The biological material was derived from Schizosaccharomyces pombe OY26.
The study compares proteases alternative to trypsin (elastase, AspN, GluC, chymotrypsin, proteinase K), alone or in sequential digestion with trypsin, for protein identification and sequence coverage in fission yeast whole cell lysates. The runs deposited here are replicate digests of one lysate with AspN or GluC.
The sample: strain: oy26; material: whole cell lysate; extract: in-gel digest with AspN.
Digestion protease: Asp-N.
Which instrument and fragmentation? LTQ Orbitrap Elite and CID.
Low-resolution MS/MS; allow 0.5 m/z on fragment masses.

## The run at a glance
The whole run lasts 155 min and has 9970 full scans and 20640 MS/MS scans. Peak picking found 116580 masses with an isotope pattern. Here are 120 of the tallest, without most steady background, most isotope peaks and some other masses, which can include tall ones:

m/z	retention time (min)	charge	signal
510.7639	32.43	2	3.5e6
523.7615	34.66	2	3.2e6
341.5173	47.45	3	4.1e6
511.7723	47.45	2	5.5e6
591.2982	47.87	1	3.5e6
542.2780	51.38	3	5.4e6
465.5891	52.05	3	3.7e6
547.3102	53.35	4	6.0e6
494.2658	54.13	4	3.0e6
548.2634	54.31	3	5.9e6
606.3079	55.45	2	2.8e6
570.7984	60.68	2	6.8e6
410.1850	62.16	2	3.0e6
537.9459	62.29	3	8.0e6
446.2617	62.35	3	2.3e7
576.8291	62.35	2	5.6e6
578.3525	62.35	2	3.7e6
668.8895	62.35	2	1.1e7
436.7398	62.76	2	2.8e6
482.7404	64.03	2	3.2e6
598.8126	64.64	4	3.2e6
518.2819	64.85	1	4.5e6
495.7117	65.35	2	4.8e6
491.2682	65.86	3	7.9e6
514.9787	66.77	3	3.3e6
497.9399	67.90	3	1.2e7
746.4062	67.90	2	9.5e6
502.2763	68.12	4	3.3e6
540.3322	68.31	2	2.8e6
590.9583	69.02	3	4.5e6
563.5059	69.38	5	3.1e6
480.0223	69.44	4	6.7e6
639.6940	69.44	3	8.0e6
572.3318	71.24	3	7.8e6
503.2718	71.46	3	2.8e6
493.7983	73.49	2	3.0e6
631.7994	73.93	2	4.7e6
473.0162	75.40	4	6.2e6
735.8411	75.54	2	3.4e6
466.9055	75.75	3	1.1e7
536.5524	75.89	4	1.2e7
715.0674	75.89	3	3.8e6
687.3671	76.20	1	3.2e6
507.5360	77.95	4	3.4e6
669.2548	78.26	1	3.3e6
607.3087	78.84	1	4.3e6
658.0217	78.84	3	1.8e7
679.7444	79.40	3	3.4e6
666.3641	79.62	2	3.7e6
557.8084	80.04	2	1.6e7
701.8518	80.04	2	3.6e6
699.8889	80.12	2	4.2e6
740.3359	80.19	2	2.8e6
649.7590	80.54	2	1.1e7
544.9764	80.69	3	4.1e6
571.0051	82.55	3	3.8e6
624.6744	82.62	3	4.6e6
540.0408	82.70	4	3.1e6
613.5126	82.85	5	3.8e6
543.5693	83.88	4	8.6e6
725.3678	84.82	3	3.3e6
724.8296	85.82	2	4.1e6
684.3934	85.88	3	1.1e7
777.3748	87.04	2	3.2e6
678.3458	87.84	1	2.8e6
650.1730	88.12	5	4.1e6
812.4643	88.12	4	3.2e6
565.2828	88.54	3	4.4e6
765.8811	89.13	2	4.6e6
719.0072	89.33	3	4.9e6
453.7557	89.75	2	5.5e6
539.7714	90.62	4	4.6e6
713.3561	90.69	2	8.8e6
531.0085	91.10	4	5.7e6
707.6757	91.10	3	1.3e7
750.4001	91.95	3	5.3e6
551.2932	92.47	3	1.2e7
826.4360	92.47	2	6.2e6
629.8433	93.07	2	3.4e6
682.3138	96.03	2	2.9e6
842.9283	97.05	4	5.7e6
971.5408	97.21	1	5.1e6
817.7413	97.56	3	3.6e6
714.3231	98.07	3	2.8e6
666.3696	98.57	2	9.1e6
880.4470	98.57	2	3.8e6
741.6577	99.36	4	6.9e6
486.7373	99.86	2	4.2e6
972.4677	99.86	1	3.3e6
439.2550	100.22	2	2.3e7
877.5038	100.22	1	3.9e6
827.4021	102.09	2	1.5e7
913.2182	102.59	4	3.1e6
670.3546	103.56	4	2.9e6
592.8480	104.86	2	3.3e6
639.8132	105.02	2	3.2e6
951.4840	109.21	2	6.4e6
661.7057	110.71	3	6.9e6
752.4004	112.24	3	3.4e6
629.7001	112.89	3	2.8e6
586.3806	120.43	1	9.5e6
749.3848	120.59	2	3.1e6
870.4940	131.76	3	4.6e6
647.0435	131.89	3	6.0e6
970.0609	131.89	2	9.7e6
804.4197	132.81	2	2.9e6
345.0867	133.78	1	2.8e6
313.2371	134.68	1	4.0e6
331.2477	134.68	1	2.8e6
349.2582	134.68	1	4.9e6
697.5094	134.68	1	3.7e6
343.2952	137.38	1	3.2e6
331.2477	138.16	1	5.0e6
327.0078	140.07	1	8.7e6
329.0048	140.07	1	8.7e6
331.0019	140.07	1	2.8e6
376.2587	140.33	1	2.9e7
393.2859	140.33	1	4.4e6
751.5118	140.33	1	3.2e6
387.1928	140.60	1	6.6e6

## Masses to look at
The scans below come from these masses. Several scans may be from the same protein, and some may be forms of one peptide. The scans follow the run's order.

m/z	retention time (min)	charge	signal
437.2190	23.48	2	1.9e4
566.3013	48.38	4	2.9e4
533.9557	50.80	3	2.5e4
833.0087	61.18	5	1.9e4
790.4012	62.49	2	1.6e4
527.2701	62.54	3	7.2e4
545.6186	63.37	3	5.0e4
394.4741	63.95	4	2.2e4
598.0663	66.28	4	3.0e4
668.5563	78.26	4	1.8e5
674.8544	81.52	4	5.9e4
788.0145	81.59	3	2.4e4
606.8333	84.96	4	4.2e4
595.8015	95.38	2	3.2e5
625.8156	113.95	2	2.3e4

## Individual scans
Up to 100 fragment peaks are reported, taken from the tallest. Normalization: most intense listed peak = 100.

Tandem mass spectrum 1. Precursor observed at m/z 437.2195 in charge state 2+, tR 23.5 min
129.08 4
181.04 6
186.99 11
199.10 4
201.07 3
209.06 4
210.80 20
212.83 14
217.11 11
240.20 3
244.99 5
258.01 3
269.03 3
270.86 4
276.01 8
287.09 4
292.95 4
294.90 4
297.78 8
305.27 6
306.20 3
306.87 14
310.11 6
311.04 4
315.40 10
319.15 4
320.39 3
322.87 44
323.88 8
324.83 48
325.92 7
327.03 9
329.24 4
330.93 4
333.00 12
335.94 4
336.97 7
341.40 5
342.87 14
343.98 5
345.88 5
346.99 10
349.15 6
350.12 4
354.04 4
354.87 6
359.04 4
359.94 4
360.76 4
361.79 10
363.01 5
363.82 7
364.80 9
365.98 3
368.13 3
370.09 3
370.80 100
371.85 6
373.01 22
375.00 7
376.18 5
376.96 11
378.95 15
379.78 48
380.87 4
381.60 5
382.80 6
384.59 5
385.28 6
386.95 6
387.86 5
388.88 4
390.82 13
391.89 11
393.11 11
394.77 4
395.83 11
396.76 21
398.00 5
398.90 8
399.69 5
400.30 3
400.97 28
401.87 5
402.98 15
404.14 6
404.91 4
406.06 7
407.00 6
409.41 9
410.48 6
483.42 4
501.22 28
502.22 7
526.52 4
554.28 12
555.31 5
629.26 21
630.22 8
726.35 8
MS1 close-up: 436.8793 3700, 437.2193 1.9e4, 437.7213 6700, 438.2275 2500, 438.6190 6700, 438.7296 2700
Fragment matches: 276.01 [y3], 629.26 [y6], 315.40 [y6(2+)], 379.78 [y7(2+)], 244.99 [b2], 186.99 [y2-H2O], 258.01 [y3-H2O], 370.80 [y7-H2O(2+)], 373.01 [b3 or y4], 501.22 [y5 or b4], 630.22 [y6+i]
Peptide: DEKKPAEG
Assignment confidence: favoured
Alternatives: none
From: Ran-specific GTPase-activating protein 1 (sbp1, Q09717), if the peptide is right

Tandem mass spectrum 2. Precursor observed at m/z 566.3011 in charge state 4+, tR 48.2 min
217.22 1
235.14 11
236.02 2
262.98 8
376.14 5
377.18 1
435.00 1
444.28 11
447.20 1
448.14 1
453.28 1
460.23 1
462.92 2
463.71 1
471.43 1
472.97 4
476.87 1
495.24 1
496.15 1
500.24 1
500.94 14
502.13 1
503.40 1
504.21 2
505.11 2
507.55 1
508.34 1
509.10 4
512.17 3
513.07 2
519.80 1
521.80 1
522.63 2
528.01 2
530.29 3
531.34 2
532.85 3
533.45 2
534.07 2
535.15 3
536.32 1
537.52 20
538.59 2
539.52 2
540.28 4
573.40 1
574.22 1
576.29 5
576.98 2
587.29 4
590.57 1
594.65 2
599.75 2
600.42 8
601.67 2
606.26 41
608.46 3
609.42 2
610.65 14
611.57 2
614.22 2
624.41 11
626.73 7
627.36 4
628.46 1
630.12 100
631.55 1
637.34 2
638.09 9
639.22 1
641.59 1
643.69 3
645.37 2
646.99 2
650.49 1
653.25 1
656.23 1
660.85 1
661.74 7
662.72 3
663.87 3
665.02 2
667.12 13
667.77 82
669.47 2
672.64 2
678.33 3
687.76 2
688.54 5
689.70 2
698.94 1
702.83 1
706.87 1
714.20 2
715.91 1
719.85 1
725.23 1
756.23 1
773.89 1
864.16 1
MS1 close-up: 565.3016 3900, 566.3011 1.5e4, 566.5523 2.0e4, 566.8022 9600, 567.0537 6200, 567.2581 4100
Fragment matches: 444.28 [y8(2+)], 606.26 [y16(3+)], 630.12 [y17(3+)], 667.77 [y18(3+)], 262.98 [b2], 376.14 [b3], 235.14 [a2], 377.18 [b3+i]
Peptide: DFLAGNSKKREEERIAKEAA
Assignment confidence: probable
Alternatives: none
From: Serine/threonine-protein kinase hal4 (hal4, O14019)

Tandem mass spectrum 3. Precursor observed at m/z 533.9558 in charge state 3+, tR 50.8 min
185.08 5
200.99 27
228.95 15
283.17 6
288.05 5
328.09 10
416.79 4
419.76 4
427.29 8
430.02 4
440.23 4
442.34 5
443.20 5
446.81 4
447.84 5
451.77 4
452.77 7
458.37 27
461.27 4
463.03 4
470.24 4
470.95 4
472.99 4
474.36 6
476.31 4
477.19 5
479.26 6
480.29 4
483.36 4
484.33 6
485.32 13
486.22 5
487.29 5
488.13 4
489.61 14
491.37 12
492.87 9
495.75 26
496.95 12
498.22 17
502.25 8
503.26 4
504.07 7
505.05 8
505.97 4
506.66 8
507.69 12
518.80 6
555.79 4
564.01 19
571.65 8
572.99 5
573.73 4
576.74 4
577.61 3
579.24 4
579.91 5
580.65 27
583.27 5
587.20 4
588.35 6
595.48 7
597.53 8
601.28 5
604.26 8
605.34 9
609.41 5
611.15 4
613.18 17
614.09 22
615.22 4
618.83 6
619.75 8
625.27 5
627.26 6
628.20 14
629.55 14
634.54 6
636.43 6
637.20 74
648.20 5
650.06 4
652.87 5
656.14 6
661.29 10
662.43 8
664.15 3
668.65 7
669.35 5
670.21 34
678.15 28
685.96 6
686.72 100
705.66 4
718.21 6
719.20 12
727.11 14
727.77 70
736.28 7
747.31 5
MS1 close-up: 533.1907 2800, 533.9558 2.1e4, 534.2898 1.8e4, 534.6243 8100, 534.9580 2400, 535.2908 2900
Fragment matches: 747.31 [y6], 580.65 [y9(2+)], 637.20 [y10(2+)], 686.72 [y11(2+)], 495.75 [y12(3+)], 228.95 [b2], 328.09 [b3], 427.29 [b7(2+)], 605.34 [b10(2+)], 670.21 [b11(2+)], 727.77 [b12(2+)]
Peptide: DLVLKQRPKMEDQ
Assignment confidence: secure
Alternatives: none
From: Probable secretory pathway GDP dissociation inhibitor 1 (gdi1, Q10305)

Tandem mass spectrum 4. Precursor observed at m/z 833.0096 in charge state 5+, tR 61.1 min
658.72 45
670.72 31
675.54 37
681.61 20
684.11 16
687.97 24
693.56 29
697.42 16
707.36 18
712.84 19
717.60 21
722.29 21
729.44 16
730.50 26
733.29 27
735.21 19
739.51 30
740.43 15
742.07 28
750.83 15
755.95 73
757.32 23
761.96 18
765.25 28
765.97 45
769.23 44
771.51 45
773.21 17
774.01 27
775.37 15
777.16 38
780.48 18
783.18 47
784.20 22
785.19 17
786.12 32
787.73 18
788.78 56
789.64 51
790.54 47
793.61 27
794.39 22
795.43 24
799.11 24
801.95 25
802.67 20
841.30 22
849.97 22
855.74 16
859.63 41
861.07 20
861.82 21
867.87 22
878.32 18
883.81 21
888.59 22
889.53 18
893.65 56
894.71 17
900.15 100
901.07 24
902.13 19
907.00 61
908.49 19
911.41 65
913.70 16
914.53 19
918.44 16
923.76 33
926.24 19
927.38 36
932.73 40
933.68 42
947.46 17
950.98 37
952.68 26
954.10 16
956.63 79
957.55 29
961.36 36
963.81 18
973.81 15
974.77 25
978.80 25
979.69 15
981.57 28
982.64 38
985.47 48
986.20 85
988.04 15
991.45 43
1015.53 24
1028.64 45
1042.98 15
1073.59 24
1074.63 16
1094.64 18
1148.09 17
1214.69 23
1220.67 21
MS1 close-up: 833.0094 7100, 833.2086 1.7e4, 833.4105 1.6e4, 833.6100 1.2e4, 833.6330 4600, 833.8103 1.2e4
Fragment matches: 1094.64 [y21(2+)], 859.63 [b15(2+)]
Peptide: [Acetyl]-SAEQEKKTQGTTKEEQKSSFASEDVASKQTEEAKAVFG
Assignment confidence: probable
Alternatives: none
From: Ran-specific GTPase-activating protein 1 (sbp1, Q09717)

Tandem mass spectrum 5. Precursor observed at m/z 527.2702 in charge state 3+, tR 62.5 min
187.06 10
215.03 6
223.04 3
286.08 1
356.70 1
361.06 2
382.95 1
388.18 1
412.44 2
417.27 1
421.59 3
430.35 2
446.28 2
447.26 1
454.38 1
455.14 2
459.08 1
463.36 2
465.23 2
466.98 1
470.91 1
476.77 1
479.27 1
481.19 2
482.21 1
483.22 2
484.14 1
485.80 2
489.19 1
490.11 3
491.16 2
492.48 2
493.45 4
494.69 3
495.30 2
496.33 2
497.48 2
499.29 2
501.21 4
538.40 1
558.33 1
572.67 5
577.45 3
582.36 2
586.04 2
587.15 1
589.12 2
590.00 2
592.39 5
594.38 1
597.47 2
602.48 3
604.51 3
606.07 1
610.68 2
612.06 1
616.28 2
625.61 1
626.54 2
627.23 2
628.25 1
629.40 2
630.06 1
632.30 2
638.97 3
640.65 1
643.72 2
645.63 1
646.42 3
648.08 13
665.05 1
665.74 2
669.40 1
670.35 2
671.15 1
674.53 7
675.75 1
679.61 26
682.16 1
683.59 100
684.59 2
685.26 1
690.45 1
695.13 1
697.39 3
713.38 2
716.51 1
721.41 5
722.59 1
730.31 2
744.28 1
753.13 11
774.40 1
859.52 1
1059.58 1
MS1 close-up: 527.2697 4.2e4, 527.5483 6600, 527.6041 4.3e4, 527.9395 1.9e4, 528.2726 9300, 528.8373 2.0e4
Fragment matches: 223.04 [y2], 592.39 [y6], 721.41 [y7], 604.51 [y11(2+)], 648.08 [y12(2+)], 683.59 [y13(2+)], 215.03 [b2], 501.21 [b5], 629.40 [b6], 430.35 [b8(2+)], 679.61 [b13(2+)], 753.13 [b14(2+)], 670.35 [b13-H2O(2+)], 187.06 [a2], 722.59 [y7+i]
Peptide: DVASKQTEEAKAVFG
Assignment confidence: secure
Alternatives: none
From: Ran-specific GTPase-activating protein 1 (sbp1, Q09717)

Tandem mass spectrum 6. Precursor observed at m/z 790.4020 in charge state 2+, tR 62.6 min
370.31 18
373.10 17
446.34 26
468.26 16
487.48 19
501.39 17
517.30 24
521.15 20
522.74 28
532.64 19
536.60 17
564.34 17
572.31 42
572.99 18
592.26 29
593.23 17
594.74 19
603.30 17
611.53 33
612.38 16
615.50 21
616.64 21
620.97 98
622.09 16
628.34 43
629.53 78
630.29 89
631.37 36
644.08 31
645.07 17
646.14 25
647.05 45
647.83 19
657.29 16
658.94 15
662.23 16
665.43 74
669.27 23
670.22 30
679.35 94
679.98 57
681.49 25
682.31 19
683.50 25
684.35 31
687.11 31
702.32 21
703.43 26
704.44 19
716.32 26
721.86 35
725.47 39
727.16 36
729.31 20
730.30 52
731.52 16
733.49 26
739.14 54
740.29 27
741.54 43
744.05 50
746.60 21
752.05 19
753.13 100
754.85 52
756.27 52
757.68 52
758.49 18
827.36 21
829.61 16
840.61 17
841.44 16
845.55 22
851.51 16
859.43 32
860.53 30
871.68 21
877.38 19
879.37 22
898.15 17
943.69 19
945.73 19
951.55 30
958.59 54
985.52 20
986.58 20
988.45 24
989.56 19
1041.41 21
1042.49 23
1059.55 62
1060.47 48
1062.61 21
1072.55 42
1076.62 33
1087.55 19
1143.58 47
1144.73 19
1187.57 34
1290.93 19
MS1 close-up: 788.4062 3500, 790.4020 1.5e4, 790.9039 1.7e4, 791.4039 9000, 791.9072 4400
Same neutral mass as scan 5, at another charge and at about the same time. Shared peaks include scan 5's b5, b6, y6 and y13(2+).
Fragment matches: 521.15 [y5], 592.26 [y6], 951.55 [y9], 683.50 [y13(2+)], 373.10 [b4], 501.39 [b5], 629.53 [b6], 730.30 [b7], 859.43 [b8], 988.45 [b9], 1059.55 [b10], 1187.57 [b11], 703.43 [y7-H2O], 1042.49 [b10-NH3], 989.56 [b9+i], 1060.47 [b10+i]
Peptide: DVASKQTEEAKAVFG
Assignment confidence: secure
Alternatives: none
From: Ran-specific GTPase-activating protein 1 (sbp1, Q09717)

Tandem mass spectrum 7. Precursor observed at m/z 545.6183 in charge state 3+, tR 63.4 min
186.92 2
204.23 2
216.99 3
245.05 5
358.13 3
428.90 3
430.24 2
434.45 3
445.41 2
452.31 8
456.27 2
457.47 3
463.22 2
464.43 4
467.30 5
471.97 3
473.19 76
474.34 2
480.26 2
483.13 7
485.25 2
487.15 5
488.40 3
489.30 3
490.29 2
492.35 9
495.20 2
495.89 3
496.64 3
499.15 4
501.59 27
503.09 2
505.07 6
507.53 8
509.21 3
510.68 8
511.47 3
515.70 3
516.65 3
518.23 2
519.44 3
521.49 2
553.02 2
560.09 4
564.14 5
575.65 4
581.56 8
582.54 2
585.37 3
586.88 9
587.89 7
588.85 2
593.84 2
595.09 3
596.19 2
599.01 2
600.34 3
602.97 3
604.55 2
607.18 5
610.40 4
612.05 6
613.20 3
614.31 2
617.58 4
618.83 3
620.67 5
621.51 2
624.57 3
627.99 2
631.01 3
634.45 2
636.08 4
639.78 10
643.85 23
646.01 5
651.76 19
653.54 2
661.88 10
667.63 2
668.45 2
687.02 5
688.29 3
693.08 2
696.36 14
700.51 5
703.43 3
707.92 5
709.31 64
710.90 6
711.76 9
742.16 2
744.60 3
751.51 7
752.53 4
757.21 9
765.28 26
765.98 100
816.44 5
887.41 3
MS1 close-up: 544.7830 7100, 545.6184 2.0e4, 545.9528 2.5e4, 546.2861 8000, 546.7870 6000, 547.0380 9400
Fragment matches: 463.22 [y4], 639.78 [y11(2+)], 696.36 [y12(2+)], 245.05 [b2], 358.13 [b3], 586.88 [b10(2+)], 651.76 [b11(2+)], 709.31 [b12(2+)], 473.19 [b12(3+)], 765.28 [b13(2+)], 757.21 [b13-NH3(2+)]
Peptide: DELMKKLARSEDIS
Assignment confidence: secure
Alternatives: none
From: RNA-binding protein rsd1 (rsd1, O13845)

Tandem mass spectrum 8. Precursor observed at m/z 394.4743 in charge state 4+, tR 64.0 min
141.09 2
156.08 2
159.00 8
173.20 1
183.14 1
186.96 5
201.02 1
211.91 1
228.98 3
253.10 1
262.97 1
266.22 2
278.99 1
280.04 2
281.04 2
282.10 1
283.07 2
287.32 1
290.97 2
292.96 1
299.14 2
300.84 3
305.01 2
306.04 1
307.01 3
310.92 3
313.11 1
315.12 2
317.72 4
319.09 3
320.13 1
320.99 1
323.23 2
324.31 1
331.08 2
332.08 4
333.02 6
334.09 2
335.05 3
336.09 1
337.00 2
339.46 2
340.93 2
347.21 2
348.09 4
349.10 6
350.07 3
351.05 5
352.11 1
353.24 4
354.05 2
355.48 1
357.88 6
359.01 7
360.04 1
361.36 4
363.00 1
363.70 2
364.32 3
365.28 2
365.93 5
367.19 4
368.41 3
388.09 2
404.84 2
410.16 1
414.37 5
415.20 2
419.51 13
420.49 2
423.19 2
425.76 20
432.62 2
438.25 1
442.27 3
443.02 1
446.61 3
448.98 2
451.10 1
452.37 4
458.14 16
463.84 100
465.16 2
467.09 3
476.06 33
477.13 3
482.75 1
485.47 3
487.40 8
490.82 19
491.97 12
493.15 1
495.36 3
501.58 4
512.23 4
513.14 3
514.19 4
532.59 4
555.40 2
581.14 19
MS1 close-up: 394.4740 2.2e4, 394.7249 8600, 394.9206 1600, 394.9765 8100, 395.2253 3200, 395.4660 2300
Fragment matches: 419.51 [y7(2+)], 476.06 [y8(2+)], 425.76 [y11(3+)], 463.84 [y12(3+)], 512.23 [b5], 581.14 [y10(2+) or b11-H2O(2+)]
Peptide: DANNPLLGKVRQLH
Assignment confidence: secure
Alternatives: none
From: Endosomal protein P24B (emp24, Q9P7I9)

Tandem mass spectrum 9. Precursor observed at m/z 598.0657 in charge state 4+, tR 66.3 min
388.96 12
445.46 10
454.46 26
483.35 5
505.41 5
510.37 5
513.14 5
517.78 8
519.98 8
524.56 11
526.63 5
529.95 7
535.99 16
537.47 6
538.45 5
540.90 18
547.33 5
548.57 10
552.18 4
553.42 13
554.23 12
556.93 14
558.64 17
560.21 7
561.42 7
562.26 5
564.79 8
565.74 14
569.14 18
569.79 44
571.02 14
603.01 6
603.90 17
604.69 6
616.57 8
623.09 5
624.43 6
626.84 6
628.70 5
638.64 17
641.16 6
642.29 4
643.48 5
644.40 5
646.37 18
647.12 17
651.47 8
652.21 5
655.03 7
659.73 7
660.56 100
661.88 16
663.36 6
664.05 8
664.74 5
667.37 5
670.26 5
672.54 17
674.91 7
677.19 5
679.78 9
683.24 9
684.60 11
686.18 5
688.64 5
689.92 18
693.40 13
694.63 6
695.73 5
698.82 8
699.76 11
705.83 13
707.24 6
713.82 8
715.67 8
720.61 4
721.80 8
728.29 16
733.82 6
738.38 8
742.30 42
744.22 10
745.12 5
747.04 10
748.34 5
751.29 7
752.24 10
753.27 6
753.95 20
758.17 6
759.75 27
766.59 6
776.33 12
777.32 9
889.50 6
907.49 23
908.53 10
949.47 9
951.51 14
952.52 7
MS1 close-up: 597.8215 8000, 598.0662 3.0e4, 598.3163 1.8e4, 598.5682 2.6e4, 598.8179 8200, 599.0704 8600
Fragment matches: 907.49 [y8], 949.47 [b8], 553.42 [b10(2+)], 603.90 [b11(2+)], 660.56 [b12(2+)], 742.30 [b13(2+)], 908.53 [y8+i]
Peptide: DRMVRGAYVGTLYPGRKSSYI
Assignment confidence: probable
Alternatives: none
From: Probable GTP cyclohydrolase-2 (rib1, Q9P7M9)

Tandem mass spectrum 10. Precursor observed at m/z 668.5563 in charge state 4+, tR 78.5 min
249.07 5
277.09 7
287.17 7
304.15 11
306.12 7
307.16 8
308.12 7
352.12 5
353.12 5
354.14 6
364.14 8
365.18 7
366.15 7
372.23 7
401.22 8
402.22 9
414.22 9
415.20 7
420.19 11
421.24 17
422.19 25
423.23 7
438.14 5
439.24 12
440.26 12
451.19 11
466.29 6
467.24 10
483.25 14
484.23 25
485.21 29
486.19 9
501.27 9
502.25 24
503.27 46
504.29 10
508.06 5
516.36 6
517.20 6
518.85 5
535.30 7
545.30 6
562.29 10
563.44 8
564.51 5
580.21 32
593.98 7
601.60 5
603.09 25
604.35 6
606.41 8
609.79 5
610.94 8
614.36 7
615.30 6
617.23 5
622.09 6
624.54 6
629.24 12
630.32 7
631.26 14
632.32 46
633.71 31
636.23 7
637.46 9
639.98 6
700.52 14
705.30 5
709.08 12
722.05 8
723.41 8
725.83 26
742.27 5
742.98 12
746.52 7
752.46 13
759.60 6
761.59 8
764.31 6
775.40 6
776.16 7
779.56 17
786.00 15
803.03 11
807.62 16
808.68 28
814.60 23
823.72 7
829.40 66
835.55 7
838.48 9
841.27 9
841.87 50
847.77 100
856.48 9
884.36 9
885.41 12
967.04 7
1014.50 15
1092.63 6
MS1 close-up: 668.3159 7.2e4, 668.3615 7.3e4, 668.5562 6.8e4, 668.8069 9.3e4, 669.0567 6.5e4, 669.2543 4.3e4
Fragment matches: -
Peptide: unknown

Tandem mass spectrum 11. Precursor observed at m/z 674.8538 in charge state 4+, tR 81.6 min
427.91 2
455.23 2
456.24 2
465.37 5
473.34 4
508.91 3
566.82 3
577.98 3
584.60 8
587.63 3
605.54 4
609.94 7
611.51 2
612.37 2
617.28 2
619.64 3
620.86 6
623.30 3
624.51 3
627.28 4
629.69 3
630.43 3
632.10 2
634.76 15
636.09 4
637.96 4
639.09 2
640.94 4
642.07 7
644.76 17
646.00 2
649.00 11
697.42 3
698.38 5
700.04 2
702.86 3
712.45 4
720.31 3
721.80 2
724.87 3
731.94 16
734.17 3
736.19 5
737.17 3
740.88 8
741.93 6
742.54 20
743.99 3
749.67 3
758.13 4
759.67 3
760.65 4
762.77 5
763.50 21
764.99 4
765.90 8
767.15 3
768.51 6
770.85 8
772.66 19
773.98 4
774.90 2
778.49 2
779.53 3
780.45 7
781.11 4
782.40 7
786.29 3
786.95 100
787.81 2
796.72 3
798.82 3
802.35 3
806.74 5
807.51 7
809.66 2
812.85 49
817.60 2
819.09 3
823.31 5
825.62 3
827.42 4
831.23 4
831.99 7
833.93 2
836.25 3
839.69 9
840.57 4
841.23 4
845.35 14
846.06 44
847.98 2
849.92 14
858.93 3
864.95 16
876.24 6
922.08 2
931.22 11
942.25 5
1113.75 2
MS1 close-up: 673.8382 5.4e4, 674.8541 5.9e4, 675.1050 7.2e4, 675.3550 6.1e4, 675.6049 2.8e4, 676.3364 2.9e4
Fragment matches: 765.90 [y14(2+)], 845.35 [b7], 584.60 [b10(2+) or b15(3+)]
Peptide: DKTLKVC[Carbamidomethyl]ANHLLMPEMKLTPNVGS
Assignment confidence: probable
Alternatives: none
From: Ran-specific GTPase-activating protein 1 (sbp1, Q09717)

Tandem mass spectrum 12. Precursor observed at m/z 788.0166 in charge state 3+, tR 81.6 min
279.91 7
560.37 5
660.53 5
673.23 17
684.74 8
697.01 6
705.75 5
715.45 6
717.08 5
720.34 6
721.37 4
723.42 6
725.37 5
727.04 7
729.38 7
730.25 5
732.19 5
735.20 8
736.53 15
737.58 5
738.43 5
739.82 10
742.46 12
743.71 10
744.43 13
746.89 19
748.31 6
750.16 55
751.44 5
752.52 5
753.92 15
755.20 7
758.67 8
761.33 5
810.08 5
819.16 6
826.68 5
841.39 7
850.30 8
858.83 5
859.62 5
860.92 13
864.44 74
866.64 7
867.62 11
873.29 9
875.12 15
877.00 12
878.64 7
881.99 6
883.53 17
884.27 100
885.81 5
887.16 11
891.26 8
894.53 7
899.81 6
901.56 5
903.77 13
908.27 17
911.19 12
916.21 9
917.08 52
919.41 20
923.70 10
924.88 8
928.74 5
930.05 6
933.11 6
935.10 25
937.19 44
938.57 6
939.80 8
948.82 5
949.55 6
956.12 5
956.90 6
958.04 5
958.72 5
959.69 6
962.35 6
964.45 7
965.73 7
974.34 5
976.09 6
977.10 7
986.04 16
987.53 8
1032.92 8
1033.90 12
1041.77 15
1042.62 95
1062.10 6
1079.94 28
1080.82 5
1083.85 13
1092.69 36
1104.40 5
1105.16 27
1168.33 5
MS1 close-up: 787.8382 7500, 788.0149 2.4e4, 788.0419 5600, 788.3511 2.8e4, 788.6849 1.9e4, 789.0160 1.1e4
Fragment matches: -
Peptide: no reliable match

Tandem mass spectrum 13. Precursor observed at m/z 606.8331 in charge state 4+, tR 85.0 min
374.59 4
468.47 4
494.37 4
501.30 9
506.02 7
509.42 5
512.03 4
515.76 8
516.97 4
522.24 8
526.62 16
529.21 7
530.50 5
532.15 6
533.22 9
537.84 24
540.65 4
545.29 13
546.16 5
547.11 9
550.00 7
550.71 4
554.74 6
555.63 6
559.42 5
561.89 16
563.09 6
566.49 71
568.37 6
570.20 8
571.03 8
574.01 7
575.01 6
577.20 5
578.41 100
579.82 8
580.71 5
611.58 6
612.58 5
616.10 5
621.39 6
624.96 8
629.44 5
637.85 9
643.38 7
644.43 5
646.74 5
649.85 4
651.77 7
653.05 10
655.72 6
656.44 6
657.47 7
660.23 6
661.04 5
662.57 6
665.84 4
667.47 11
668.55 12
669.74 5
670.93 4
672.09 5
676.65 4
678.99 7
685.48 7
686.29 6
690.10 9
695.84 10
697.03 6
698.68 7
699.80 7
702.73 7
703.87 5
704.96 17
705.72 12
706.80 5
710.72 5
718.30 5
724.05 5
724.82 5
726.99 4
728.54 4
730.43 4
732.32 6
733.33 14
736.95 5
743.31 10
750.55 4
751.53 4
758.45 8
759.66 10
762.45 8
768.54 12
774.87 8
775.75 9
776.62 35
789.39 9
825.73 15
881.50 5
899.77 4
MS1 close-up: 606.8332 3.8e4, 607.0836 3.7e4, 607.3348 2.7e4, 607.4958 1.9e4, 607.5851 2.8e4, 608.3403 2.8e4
Fragment matches: 667.47 [y5], 768.54 [y6], 668.55 [y11(2+)], 825.73 [y14(2+)], 637.85 [b11(2+)]
Peptide: DRRTVFVSQLANRLTSRELY
Assignment confidence: secure
Alternatives: none
From: RNA-binding protein rsd1 (rsd1, O13845)

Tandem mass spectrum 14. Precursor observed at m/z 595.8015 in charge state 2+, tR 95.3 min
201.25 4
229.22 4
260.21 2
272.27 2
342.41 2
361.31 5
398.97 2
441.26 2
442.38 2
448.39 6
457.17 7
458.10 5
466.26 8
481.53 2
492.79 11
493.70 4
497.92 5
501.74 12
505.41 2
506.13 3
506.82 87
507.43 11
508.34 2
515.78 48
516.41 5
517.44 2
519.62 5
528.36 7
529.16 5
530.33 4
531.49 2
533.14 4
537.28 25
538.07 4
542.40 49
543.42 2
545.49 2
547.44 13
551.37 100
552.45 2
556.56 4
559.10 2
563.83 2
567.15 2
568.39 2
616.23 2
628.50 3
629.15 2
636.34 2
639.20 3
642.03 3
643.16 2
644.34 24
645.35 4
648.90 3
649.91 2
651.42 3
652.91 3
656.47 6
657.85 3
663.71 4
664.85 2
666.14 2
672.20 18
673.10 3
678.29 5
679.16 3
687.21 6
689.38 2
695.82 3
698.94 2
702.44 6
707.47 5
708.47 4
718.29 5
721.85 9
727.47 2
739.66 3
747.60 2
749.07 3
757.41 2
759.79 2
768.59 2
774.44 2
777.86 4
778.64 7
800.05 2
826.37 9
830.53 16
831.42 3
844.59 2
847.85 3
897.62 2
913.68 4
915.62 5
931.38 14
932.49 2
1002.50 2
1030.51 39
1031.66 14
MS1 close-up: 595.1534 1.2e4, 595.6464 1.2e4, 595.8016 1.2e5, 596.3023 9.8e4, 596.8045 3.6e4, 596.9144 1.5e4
Fragment matches: 361.31 [y4], 547.44 [y5], 644.34 [b5], 830.53 [b6], 931.38 [b7], 466.26 [b7(2+)], 1030.51 [b8], 515.78 [b8(2+)], 551.37 [b9(2+)], 528.36 [b4-NH3], 542.40 [b9-H2O(2+)], 645.35 [b5+i], 831.42 [b6+i], 932.49 [b7+i], 1031.66 [b8+i]
Peptide: DRSWVWTVAA
Assignment confidence: secure
Alternatives: none
From: Ran-specific GTPase-activating protein 1 (sbp1, Q09717)

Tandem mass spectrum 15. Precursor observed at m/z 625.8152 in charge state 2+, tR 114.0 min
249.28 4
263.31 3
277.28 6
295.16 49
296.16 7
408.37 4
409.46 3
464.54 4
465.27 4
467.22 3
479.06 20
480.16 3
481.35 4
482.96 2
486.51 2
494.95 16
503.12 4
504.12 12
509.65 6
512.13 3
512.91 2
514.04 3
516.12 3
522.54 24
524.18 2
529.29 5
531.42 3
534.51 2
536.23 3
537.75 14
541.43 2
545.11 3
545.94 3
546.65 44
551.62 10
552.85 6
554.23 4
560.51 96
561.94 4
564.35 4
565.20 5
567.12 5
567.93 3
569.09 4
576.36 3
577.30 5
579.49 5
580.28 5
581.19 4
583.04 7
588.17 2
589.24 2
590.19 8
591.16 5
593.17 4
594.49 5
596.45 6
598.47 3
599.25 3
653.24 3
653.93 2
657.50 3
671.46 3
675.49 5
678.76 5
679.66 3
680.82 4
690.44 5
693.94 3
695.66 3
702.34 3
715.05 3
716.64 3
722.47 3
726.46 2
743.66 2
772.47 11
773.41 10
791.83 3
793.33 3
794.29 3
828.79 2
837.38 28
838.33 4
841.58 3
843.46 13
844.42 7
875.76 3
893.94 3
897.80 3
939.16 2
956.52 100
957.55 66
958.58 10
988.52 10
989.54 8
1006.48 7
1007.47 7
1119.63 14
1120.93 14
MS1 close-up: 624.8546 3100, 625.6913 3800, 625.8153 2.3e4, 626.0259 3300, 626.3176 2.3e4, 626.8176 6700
Fragment matches: 295.16 [y2], 408.37 [y3], 988.52 [y9], 494.95 [y9(2+)], 772.47 [b7], 843.46 [b8], 956.52 [b9], 1119.63 [b10], 560.51 [b10(2+)], 479.06 [b9(2+) or y4], 844.42 [b8+i], 957.55 [b9+i], 989.54 [y9+i]
Peptide: DFIGHAMALYL
Assignment confidence: secure
Alternatives: none
From: Probable secretory pathway GDP dissociation inhibitor 1 (gdi1, Q10305)

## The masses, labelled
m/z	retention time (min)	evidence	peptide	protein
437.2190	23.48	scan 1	DEKKPAEG (uncertain)	sbp1, if the peptide is right
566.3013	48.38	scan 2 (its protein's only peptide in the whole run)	DFLAGNSKKREEERIAKEAA	hal4 (rests on one peptide)
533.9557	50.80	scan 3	DLVLKQRPKMEDQ	gdi1
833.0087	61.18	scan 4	[Acetyl]-SAEQEKKTQGTTKEEQKSSFASEDVASKQTEEAKAVFG	sbp1
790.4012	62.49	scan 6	DVASKQTEEAKAVFG	sbp1
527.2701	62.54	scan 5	DVASKQTEEAKAVFG	sbp1
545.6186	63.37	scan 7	DELMKKLARSEDIS	rsd1
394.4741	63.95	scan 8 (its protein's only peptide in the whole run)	DANNPLLGKVRQLH	emp24 (rests on one peptide)
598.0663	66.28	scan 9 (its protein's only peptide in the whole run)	DRMVRGAYVGTLYPGRKSSYI	rib1 (rests on one peptide)
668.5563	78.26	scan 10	not assigned	-
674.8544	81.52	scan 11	DKTLKVC[Carbamidomethyl]ANHLLMPEMKLTPNVGS	sbp1
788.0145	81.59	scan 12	not assigned	-
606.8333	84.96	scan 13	DRRTVFVSQLANRLTSRELY	rsd1
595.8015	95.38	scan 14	DRSWVWTVAA	sbp1
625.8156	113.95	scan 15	DFIGHAMALYL	gdi1

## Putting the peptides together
- Scans 3 and 15: 2 peptides of Probable secretory pathway GDP dissociation inhibitor 1 (gdi1, Q10305). These scans cover residues 182-192 and 428-440 of its 440 residues.
- Scans 4, 5, 6, 11 and 14: 4 peptides of Ran-specific GTPase-activating protein 1 (sbp1, Q09717). These scans cover residues 2-39 and 139-172 of its 215 residues. Scan 1 may belong here too.
- Scans 7 and 13: 2 peptides of RNA-binding protein rsd1 (rsd1, O13845). These scans cover residues 238-257 and 477-490 of its 603 residues.